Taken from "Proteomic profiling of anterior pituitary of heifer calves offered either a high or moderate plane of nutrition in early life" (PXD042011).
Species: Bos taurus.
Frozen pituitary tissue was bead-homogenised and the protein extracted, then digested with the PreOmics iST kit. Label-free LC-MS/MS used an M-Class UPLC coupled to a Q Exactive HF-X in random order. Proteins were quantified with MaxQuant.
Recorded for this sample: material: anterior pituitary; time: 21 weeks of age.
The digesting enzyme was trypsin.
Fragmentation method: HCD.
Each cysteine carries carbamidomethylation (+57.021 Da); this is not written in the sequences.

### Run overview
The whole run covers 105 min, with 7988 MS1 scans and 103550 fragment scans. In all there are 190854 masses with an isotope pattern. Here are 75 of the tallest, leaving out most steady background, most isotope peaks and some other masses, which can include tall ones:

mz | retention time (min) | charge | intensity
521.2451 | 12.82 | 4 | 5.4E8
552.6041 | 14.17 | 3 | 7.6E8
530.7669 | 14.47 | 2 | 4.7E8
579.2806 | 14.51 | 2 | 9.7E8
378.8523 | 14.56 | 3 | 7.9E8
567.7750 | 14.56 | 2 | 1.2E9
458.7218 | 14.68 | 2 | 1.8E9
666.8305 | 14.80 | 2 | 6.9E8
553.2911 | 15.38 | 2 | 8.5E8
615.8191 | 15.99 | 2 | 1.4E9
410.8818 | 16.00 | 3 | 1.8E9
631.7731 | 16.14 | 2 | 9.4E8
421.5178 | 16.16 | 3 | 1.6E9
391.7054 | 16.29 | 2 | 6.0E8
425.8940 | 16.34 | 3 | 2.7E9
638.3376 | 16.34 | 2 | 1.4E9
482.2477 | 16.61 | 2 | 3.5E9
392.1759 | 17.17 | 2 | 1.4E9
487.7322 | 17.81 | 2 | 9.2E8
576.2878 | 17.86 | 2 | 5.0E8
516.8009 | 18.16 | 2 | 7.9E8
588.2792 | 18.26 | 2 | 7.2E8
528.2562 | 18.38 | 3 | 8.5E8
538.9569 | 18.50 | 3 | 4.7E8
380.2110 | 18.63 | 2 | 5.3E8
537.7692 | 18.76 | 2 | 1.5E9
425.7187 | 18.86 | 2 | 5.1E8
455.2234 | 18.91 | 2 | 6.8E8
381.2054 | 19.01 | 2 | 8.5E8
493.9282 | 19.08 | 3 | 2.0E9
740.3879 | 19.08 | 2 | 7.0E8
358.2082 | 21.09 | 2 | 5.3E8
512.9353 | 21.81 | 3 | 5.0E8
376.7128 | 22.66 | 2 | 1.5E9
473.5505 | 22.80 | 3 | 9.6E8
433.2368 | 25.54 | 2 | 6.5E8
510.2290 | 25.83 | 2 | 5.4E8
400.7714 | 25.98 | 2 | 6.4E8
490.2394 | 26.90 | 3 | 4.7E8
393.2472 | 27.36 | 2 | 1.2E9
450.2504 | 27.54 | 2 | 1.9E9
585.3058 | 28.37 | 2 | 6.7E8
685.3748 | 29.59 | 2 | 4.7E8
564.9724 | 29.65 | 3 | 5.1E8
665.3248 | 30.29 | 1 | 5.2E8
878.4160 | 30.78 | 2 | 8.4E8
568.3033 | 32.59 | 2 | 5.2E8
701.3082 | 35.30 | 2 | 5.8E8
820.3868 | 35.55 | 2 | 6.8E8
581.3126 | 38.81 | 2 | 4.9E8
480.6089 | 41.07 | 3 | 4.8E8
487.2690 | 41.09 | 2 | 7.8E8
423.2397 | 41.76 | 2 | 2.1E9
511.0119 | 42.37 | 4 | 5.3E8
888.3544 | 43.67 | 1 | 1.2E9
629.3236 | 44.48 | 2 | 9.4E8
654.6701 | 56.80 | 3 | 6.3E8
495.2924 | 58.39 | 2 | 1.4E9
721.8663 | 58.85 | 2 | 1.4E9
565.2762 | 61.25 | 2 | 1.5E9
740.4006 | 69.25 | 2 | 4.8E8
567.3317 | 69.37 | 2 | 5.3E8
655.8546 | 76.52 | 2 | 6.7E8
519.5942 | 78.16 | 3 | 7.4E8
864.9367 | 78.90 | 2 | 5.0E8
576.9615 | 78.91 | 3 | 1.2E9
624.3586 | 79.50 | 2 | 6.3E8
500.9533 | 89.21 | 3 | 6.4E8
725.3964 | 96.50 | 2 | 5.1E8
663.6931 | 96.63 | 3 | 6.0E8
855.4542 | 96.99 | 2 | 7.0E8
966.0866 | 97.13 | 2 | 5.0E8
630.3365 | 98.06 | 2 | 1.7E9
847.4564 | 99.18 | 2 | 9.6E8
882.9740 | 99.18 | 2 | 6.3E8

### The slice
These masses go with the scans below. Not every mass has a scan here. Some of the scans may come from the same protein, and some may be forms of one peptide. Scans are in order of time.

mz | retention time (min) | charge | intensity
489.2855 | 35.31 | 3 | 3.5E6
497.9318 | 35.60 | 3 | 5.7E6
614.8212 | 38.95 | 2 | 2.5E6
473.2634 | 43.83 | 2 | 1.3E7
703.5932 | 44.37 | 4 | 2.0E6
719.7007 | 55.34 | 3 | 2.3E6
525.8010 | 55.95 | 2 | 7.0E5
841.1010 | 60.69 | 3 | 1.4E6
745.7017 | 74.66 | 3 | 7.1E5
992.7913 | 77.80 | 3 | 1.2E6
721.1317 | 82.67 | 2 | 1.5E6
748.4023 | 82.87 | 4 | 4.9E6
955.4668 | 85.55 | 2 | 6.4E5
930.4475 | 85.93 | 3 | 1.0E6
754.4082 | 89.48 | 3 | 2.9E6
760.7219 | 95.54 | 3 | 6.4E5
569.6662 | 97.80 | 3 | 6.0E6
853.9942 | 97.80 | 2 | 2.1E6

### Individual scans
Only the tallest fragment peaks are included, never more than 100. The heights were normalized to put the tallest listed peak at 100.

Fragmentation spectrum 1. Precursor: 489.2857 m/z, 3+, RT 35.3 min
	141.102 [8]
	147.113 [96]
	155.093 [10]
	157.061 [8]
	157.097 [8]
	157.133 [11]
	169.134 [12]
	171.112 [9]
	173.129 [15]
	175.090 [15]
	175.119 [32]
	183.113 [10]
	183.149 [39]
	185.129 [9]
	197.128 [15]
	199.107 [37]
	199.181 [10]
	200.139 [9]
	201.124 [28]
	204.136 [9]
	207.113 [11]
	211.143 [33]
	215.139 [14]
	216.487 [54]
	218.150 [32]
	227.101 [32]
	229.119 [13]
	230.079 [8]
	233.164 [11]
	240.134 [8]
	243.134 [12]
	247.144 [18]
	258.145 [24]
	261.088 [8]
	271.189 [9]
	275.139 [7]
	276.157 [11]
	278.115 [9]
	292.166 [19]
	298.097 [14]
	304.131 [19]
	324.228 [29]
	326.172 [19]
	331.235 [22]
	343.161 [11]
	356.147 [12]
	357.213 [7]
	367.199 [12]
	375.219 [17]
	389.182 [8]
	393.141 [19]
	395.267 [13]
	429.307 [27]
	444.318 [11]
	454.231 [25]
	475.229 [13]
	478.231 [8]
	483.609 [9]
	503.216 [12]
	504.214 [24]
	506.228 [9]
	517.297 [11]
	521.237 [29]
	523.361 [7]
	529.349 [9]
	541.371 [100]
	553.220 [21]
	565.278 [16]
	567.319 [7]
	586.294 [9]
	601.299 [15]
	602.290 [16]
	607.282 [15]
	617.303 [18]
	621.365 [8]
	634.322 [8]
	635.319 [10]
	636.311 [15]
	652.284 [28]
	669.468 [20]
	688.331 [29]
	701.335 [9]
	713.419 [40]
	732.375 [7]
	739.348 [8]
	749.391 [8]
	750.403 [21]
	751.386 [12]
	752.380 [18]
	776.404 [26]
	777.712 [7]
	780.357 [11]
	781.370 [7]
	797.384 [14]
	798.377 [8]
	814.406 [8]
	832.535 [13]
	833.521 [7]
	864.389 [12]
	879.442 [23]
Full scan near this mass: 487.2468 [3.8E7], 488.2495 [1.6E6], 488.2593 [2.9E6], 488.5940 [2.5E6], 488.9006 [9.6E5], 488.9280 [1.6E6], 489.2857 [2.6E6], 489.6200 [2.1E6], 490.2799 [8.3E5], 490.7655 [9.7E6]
Proposed peptides:
1. KYNDIYKPLLAK (99%)
Protein: Nucleosome assembly protein 1-like 5 (NAP1L5, Q1RMM5)
Identified fragments: 147.11 y1, 200.14 y2-H2O, 201.12 y2-NH3, 218.15 y2, 271.19 y5++, 275.14 b2-NH3, 292.17 b2, 324.23 internal-PLL, 331.24 y3, 343.16 internal-NDI, 389.18 b3-NH3, 393.14 internal-YND, 395.27 internal-PLLA, 444.32 y4, 483.61 precursor-NH3+++, 504.21 b4-NH3, 506.23 internal-YNDI, 521.24 b4, 541.37 y5, 634.32 b5, 669.47 y6, 780.36 b6-NH3, 797.38 b6, 832.54 y7

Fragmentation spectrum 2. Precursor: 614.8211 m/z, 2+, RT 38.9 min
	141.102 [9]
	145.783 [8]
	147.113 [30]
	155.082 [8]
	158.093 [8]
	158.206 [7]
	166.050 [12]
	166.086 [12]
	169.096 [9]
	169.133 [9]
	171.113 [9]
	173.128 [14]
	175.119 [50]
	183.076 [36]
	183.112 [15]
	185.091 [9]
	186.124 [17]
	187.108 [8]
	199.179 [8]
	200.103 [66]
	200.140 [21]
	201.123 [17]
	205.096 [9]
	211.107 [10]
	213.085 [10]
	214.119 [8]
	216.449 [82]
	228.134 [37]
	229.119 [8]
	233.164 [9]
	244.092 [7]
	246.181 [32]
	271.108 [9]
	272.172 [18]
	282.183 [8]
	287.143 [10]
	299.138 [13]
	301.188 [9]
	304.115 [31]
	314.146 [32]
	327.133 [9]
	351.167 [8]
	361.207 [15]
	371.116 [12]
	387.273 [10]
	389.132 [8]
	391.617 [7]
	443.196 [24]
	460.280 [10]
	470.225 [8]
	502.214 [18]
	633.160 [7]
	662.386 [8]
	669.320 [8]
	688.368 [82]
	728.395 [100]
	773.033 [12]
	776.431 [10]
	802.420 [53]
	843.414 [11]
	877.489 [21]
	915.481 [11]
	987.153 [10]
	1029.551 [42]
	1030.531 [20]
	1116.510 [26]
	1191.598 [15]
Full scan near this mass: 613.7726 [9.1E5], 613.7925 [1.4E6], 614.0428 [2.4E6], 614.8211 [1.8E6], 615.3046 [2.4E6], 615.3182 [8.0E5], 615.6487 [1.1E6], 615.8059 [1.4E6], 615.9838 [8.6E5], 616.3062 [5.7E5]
Proposed peptides:
1. AQNLNPMVDVK (99%)
Protein: SUMO-activating enzyme subunit 1 (SAE1, A2VE14)
Identified fragments: 147.11 y1, 183.08 b2-NH3, 200.10 b2, 246.18 y2, 314.15 b3, 361.21 y3, 443.20 internal-PMVD, 460.28 y4, 688.37 y6, 802.42 y7, 915.48 y8, 1029.55 y9

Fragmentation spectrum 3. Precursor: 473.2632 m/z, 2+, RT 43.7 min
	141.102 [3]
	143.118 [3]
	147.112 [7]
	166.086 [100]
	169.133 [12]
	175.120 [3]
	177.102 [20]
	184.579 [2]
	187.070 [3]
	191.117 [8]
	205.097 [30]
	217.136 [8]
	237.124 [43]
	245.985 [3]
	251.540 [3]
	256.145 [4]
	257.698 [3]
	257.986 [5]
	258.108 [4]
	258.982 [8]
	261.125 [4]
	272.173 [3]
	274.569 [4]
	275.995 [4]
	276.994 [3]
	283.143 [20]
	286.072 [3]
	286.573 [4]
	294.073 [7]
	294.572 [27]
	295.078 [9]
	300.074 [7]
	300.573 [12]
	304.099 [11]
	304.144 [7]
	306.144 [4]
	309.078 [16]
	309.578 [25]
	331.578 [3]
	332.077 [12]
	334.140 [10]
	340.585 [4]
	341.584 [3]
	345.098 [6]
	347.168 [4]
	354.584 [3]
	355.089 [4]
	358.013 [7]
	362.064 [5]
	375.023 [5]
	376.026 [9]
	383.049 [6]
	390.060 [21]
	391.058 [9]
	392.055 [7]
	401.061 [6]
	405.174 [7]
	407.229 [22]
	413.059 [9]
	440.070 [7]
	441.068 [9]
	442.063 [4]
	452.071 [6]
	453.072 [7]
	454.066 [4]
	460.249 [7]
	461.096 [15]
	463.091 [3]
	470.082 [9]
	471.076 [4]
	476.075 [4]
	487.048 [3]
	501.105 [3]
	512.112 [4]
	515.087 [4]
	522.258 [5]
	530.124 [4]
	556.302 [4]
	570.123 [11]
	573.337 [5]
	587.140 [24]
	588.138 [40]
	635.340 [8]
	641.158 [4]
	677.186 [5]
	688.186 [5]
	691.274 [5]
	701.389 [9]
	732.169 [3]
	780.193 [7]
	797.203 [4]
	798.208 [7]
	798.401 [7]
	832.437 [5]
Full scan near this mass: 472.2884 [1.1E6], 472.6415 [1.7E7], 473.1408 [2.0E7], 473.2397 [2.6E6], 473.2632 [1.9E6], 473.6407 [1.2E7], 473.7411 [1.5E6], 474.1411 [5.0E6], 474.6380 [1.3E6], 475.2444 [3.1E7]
Proposed peptides:
1. IMQLLGDR (90%)
Protein: Amine oxidase [flavin-containing] A (MAOA, P21398)
Identified fragments: 175.12 y1, 217.14 a2, 347.17 y3, 460.25 y4, 556.30 y5-NH3, 573.34 y5, 701.39 y6, 832.44 y7

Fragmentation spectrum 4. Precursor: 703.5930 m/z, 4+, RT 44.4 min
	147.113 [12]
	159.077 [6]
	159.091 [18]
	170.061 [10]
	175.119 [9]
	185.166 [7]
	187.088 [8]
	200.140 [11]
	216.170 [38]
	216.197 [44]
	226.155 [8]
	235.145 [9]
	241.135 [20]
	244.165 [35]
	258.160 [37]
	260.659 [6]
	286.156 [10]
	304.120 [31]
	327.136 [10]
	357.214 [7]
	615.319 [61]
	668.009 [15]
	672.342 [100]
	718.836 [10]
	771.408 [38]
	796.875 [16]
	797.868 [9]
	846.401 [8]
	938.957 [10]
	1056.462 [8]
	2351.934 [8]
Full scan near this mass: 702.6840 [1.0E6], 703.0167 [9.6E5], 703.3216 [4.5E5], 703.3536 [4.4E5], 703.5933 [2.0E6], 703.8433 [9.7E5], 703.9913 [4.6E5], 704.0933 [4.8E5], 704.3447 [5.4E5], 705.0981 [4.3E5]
Proposed peptides:
1. TYTVRNEHVDYVDVGGAYVGPTQNR selected as M+1 (90%)
Protein: Amine oxidase [flavin-containing] A (MAOA, P21398)
Identified fragments: 175.12 y1, 615.32 y5, 672.34 y6, 771.41 y7, 796.88 b13++, 846.40 b14++, 938.96 b17++

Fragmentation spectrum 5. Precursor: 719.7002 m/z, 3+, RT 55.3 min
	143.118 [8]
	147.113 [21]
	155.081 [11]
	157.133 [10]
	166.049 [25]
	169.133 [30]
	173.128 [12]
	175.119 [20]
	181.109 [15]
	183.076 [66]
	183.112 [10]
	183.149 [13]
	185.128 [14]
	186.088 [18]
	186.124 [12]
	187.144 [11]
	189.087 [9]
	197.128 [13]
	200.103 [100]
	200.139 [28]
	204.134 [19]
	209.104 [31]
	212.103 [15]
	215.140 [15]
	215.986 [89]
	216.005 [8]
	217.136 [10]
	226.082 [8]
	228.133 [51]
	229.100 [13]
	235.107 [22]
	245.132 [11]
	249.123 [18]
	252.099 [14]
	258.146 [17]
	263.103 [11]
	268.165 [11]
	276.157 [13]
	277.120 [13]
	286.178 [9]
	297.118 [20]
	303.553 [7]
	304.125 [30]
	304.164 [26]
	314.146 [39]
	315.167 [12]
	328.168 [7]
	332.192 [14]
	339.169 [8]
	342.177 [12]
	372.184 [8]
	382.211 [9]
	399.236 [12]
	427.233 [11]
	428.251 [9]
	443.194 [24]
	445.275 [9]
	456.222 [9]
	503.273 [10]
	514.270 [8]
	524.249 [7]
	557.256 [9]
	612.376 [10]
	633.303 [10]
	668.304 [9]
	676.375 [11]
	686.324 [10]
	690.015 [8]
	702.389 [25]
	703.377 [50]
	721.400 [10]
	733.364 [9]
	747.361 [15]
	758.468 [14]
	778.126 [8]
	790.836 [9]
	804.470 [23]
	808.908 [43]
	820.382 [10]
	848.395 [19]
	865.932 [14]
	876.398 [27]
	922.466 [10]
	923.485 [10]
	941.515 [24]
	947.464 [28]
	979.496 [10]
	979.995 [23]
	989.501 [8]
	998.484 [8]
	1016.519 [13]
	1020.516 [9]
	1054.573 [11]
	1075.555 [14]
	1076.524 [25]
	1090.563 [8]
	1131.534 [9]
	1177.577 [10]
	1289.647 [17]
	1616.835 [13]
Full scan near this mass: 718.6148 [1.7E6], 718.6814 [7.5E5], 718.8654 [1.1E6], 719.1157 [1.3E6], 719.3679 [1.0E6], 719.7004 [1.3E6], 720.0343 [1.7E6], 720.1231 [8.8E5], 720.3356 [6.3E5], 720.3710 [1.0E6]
Against scan 2, the neutral mass is about 928.45 Da heavier. Shared peaks include scan 2's b2, b3 and y1. Moved by the same mass: that scan's y3 to 1289.65 (y11 here), y6 to 1616.84 (y14 here).
Proposed peptides:
1. AQNLNPMVDVKVDTENIEK (99%)
Protein: SUMO-activating enzyme subunit 1 (SAE1, A2VE14)
Identified fragments: 147.11 y1, 183.08 b2-NH3, 200.10 b2, 258.15 y2-H2O, 276.16 y2, 297.12 b3-NH3, 314.15 b3, 328.17 internal-PMV, 342.18 internal-NLN, 399.24 a4, 427.23 b4, 443.19 internal-PMVD, 456.22 internal-LNPM, 503.27 y4, 524.25 b5-NH3, 733.36 y6, 808.91 y14++, 848.40 y7, 865.93 y15++, 922.47 y16++, 947.46 y8, 979.50 y17++, 1075.56 y9, 1289.65 y11, 1616.84 y14

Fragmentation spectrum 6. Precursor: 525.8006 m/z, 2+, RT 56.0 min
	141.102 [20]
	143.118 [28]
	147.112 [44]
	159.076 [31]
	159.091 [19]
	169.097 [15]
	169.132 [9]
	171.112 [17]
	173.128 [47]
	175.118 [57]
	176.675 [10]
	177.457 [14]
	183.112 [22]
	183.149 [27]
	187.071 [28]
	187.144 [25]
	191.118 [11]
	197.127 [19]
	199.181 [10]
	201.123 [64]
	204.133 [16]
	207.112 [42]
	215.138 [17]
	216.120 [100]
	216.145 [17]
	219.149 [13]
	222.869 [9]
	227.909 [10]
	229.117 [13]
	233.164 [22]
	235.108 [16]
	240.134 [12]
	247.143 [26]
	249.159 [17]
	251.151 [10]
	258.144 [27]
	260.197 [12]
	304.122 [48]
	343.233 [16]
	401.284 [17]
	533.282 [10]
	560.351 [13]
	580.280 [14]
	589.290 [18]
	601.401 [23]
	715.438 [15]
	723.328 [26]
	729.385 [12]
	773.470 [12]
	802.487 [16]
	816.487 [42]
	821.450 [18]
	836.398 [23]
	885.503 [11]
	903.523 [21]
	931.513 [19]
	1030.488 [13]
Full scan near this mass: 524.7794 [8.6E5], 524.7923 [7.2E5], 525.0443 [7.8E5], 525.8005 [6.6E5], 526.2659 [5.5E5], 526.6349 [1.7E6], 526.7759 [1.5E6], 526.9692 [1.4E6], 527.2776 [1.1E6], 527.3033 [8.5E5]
Proposed peptides:
1. FSTNSLLLR (99%)
Protein: Ral transcription factor IIIC subunit 5 (GTF3C5, F1MYY8)
Identified fragments: 175.12 y1, 207.11 a2, 235.11 b2, 401.28 y3, 601.40 y5, 715.44 y6, 816.49 y7, 885.50 y8-H2O, 903.52 y8

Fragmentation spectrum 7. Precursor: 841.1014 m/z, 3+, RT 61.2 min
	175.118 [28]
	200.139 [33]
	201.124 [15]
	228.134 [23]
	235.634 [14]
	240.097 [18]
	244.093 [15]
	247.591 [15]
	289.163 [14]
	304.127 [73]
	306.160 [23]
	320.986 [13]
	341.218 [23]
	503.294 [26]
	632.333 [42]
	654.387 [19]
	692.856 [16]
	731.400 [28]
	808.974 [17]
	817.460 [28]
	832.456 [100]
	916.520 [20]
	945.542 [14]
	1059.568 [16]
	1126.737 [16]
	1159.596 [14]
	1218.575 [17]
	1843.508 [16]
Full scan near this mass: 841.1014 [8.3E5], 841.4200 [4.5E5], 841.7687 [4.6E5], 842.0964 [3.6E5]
Proposed peptides:
1. LRSPVTYVDQSSENITVETLNR (99%)
Protein: Amine oxidase [flavin-containing] A (MAOA, P21398)
Identified fragments: 175.12 y1, 200.14 internal-NI-CO, 201.12 internal-VT, 228.13 internal-NI, 244.09 internal-DQ, 289.16 y2, 503.29 y4, 632.33 y5, 654.39 b6, 731.40 y6, 817.46 b7, 832.46 y7, 916.52 b8, 945.54 y8, 1059.57 y9, 1159.60 b10

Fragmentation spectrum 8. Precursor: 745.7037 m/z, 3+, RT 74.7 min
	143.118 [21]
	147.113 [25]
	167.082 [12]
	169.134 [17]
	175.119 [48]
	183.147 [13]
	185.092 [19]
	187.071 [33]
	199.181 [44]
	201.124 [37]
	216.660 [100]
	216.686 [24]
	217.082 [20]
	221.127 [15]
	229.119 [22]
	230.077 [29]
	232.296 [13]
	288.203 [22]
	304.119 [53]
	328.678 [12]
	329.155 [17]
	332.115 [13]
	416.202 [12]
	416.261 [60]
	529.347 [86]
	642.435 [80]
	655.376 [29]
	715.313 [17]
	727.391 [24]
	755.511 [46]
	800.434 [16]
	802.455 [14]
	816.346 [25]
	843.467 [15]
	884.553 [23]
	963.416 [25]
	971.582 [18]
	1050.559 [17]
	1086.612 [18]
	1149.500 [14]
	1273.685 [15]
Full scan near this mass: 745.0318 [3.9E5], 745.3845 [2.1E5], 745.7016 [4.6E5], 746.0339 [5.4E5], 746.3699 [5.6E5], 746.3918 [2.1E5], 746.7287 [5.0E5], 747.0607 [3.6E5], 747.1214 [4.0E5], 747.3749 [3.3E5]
Proposed peptides:
1. GRDPSSDTFGEDSELLLQIR (99%)
Protein: SUMO-activating enzyme subunit 1 (SAE1, A2VE14)
Identified fragments: 167.08 internal-PS-H2O, 175.12 y1, 185.09 internal-PS, 187.07 internal-GE, 217.08 internal-DT, 288.20 y2, 329.16 b3, 416.26 y3, 529.35 y4, 642.44 y5, 715.31 b7, 755.51 y6, 816.35 b8, 884.55 y7, 963.42 b9, 971.58 y8, 1086.61 y9, 1149.50 b11

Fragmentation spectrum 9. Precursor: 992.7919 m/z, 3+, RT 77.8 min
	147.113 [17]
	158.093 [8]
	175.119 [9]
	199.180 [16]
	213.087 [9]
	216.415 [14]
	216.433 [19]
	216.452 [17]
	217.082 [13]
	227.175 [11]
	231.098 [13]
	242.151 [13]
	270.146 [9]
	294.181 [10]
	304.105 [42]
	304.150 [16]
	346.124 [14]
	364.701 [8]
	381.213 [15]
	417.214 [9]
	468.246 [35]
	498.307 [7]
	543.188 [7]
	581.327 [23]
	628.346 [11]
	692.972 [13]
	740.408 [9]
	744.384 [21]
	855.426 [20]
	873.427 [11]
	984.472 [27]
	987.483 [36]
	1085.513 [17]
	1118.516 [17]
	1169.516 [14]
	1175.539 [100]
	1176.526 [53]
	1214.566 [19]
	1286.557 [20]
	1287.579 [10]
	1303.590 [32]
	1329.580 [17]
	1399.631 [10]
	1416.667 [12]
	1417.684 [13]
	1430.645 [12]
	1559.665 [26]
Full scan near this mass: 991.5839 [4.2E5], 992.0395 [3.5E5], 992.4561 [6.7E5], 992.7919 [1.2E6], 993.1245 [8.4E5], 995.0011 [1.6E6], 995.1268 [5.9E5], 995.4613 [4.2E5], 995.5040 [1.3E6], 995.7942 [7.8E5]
Proposed peptides:
1. LLDRNQDETEDTELQGMNEYLSSFK selected as M+1 (90%)
Identified fragments: 147.11 y1, 199.18 a2, 213.09 internal-ET-H2O, 217.08 internal-DT, 227.18 b2, 231.10 internal-ET, 242.15 internal-LQ, 294.18 y2, 346.12 internal-DET, 381.21 y3, 468.25 y4, 498.31 b4, 581.33 y5, 740.41 b6, 744.38 y6, 855.43 b7, 873.43 y7, 984.47 b8, 987.48 y8, 1085.51 b9, 1118.52 y9, 1175.54 y10, 1214.57 b10, 1286.56 y11-NH3, 1303.59 y11, 1329.58 b11, 1399.63 y12-NH3, 1416.67 y12, 1430.65 b12, 1559.67 b13

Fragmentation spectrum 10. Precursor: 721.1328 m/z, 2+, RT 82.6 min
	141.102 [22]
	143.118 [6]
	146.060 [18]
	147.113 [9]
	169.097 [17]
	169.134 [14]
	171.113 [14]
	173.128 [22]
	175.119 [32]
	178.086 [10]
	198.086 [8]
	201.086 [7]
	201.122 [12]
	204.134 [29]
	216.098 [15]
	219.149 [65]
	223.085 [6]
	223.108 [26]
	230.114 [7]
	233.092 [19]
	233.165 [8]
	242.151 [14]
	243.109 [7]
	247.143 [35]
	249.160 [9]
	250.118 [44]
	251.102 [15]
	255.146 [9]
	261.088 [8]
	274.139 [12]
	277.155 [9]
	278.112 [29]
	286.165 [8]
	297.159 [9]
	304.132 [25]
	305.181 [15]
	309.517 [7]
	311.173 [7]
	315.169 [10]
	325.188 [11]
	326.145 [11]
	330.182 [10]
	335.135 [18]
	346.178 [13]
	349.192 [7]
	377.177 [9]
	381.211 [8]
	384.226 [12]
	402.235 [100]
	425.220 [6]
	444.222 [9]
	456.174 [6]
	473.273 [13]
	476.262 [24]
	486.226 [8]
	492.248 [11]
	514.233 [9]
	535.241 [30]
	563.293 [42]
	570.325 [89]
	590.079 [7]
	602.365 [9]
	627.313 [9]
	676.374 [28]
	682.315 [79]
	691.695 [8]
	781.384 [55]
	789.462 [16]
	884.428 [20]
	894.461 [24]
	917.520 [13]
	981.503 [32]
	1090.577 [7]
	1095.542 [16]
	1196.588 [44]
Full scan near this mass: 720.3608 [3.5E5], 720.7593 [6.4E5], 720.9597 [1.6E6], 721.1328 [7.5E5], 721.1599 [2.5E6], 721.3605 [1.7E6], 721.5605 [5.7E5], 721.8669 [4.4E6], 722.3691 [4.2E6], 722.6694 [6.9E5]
Proposed peptides: no peptide assigned
Part of the spectrum fits: VFTNSLVFGTSDR/2 at m/z 721.87, with 175.12 y1, 247.14 b2, 377.18 y3, 682.32 y6, 781.38 y7, 981.50 y9, 1095.54 y10, 1196.59 y11

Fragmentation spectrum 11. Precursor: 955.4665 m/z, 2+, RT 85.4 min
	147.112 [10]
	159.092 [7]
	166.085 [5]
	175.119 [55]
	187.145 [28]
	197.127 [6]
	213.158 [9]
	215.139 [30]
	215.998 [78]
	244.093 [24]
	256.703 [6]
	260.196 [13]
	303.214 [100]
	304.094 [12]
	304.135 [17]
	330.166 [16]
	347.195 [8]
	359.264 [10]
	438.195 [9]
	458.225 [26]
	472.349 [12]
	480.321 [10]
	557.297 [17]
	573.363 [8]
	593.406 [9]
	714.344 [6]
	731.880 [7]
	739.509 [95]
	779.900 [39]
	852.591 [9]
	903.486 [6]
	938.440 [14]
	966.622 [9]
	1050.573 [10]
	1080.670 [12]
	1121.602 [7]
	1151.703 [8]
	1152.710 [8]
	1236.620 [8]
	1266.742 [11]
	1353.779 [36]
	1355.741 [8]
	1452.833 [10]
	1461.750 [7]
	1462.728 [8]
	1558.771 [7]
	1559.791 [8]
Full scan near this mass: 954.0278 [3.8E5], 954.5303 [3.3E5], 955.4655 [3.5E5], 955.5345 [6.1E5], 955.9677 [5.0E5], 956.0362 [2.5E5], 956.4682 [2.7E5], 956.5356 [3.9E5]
Proposed peptides:
1. YGMPPQDAFTTQWLVR (90%)
Protein: Chromodomain-helicase-DNA-binding protein 4 (CHD4, F1N3F6)
Identified fragments: 159.09 immonium W, 175.12 y1, 779.90 y13++, 1050.57 y8, 1121.60 y9, 1236.62 y10, 1461.75 y12, 1558.77 y13

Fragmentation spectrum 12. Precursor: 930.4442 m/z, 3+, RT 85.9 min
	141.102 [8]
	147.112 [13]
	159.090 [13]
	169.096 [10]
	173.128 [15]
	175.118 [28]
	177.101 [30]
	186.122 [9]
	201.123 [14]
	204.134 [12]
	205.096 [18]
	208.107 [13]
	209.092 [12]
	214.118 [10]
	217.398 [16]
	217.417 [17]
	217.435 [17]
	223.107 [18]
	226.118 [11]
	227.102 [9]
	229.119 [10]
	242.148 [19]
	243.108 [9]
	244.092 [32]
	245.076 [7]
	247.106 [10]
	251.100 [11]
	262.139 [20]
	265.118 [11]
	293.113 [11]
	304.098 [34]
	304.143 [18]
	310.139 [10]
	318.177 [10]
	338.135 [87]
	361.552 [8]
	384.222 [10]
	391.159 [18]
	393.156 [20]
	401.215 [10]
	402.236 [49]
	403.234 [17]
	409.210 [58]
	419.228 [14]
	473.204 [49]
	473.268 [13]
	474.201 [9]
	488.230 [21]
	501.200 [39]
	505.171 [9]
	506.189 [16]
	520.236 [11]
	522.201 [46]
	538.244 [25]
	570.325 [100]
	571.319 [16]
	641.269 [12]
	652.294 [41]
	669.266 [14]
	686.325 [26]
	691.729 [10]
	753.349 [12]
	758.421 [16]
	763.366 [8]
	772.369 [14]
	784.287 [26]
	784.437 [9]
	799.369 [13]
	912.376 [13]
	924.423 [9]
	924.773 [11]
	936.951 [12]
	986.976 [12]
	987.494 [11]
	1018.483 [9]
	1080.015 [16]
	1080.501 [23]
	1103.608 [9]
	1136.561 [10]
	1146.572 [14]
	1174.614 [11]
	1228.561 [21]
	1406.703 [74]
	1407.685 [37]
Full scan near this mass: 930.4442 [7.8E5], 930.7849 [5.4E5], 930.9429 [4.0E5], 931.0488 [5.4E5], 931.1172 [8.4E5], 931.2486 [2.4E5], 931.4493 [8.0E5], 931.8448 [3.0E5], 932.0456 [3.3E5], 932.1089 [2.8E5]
Proposed peptides:
1. QPEYLDATGGTLHPYQMEGLNWLR (75%)
Protein: Chromodomain-helicase-DNA-binding protein 4 (CHD4, F1N3F6), if the peptide is right
Identified fragments: 159.09 immonium W, 175.12 y1, 208.11 b2-H2O, 209.09 b2-NH3, 226.12 b2, 338.14 b3-NH3, 501.20 b4-NH3, 758.42 y6, 763.37 y12-H2O++, 772.37 y12++, 799.37 b7-H2O, 924.42 precursor-H2O+++, 924.77 precursor-NH3+++, 986.98 y17++, 1080.02 y19++, 1136.56 y20++, 1146.57 y9, 1228.56 b12-H2O, 1406.70 y11

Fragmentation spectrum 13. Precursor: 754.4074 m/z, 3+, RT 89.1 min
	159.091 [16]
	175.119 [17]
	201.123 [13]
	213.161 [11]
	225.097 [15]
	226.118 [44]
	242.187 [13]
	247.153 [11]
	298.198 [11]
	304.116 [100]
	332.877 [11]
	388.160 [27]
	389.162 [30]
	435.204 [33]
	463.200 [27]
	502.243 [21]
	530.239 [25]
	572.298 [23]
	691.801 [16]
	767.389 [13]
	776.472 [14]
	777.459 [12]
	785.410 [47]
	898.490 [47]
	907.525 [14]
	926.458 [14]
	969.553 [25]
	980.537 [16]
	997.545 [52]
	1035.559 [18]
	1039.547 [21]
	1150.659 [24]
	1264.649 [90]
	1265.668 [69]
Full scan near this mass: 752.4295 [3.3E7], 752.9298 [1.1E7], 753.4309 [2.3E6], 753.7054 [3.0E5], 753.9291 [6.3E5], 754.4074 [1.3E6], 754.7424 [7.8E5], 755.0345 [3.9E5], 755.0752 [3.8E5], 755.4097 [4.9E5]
Proposed peptides:
1. RLAACVNLVPQITSIYEWK (90%)
Protein: Protein CutA (CUTA, F1N5T0)
Identified fragments: 159.09 immonium W, 572.30 b5, 767.39 b7-H2O, 785.41 b7, 898.49 b8, 926.46 y7, 980.54 b9-NH3, 997.55 b9, 1039.55 y8, 1264.65 y10

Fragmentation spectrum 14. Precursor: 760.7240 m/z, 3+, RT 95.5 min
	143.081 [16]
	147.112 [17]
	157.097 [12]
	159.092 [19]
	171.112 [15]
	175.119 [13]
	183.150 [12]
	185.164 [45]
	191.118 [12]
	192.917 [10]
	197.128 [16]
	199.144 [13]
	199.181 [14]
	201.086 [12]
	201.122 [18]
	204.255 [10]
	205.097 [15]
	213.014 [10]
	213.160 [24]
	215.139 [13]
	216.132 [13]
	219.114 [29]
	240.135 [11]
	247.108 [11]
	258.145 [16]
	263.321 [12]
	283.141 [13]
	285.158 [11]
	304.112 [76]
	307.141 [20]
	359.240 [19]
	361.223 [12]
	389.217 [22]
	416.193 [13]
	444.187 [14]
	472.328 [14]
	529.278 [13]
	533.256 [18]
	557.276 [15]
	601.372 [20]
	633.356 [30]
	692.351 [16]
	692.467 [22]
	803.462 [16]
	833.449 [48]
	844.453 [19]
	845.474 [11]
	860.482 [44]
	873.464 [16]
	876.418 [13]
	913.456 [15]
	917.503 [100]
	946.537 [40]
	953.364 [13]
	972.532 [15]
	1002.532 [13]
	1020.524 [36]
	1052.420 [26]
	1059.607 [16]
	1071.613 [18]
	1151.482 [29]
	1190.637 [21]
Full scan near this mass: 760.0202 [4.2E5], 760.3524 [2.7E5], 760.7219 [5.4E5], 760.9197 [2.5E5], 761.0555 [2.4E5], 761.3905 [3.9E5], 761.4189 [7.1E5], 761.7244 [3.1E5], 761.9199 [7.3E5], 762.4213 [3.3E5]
Proposed peptides:
1. TSDAGQMFDVVVIGGGISGLSAAK (90%)
Protein: Amine oxidase [flavin-containing] A (MAOA, P21398)
Identified fragments: 147.11 y1, 201.12 y2-NH3, 240.14 internal-GIS-H2O, 258.15 internal-GIS, 304.11 b3, 633.36 y7, 803.46 y9, 860.48 y10, 917.50 y11, 953.36 b9, 1052.42 b10, 1151.48 b11

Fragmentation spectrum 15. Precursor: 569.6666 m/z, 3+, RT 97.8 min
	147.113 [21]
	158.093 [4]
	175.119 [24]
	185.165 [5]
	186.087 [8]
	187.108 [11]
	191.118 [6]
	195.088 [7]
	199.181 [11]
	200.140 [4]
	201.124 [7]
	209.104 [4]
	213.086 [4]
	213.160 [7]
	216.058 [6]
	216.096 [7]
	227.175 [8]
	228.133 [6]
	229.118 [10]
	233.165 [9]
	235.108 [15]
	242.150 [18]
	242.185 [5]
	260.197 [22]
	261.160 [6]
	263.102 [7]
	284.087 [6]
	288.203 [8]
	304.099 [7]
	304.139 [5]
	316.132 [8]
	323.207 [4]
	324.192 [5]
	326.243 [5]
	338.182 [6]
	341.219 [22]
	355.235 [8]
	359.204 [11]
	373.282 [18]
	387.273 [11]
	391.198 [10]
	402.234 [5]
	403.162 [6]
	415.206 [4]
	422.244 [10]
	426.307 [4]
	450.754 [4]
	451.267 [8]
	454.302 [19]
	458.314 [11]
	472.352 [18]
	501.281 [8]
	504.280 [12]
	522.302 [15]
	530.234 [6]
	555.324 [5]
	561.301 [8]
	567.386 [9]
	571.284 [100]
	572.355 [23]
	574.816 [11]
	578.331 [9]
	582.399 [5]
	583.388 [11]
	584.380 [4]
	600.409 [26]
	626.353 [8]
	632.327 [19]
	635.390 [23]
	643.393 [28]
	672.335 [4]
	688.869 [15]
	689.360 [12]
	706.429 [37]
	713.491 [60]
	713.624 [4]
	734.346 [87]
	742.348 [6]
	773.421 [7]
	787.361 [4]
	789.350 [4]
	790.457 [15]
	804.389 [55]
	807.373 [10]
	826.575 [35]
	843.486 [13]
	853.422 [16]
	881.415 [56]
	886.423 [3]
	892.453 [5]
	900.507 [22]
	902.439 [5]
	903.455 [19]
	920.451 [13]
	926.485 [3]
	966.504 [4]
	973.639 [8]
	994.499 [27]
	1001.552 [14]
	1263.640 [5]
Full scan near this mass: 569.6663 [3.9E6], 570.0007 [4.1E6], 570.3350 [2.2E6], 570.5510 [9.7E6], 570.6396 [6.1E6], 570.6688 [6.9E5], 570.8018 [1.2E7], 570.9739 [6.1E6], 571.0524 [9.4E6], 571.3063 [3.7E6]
Proposed peptides:
1. RTTPDYFLLQVLLK (99%)
Protein: SUMO-activating enzyme subunit 1 (SAE1, A2VE14)
Identified fragments: 147.11 y1, 242.19 y2-H2O, 260.20 y2, 326.24 internal-VLL, 341.22 internal-LQV, 355.24 internal-LLQ, 359.20 b3, 373.28 y3, 454.30 internal-LLQV, 472.35 y4, 571.28 b5, 600.41 y5, 713.49 y6, 734.35 b6, 826.58 y7, 853.42 a7, 881.42 b7, 966.50 a8, 973.64 y8, 994.50 b8
Likely also present: FPAM[+15.9949]SLSGLFANAVLR/3 at m/z 570.64, with 175.12 y1, 288.20 y2, 387.27 y3, 572.36 y5, 643.39 y6, 790.46 y7, 807.37 b8, 920.45 b9

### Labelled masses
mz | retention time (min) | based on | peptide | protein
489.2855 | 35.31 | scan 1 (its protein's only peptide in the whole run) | KYNDIYKPLLAK | NAP1L5 (rests on one peptide)
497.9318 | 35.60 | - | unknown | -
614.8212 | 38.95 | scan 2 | AQNLNPMVDVK | SAE1
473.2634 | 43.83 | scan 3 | IMQLLGDR | MAOA
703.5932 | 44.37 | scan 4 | TYTVRNEHVDYVDVGGAYVGPTQNR selected as M+1 | MAOA
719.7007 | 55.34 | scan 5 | AQNLNPMVDVKVDTENIEK | SAE1
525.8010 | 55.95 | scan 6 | FSTNSLLLR | GTF3C5
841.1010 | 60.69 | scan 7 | LRSPVTYVDQSSENITVETLNR | MAOA
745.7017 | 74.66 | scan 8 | GRDPSSDTFGEDSELLLQIR | SAE1
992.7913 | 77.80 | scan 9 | LLDRNQDETEDTELQGMNEYLSSFK selected as M+1 | -
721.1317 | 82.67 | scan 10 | unknown | -
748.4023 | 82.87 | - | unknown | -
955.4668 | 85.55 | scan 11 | YGMPPQDAFTTQWLVR | CHD4
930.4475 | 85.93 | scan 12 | QPEYLDATGGTLHPYQMEGLNWLR (uncertain) | CHD4, if the peptide is right
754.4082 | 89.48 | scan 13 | RLAACVNLVPQITSIYEWK | CUTA
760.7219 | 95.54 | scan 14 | TSDAGQMFDVVVIGGGISGLSAAK | MAOA
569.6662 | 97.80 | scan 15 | RTTPDYFLLQVLLK | SAE1
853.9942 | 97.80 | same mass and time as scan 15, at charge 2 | RTTPDYFLLQVLLK | SAE1

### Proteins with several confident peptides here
- Scans 2, 5, 8 and 15: 4 peptides of SUMO-activating enzyme subunit 1 (SAE1, A2VE14). These scans cover residues 99-117, 235-248 and 254-273 of its 346 residues.
- Scans 3, 4, 7 and 14: 4 peptides of Amine oxidase [flavin-containing] A (MAOA, P21398). These scans cover residues 7-30, 52-76, 230-237 and 240-261 of its 527 residues.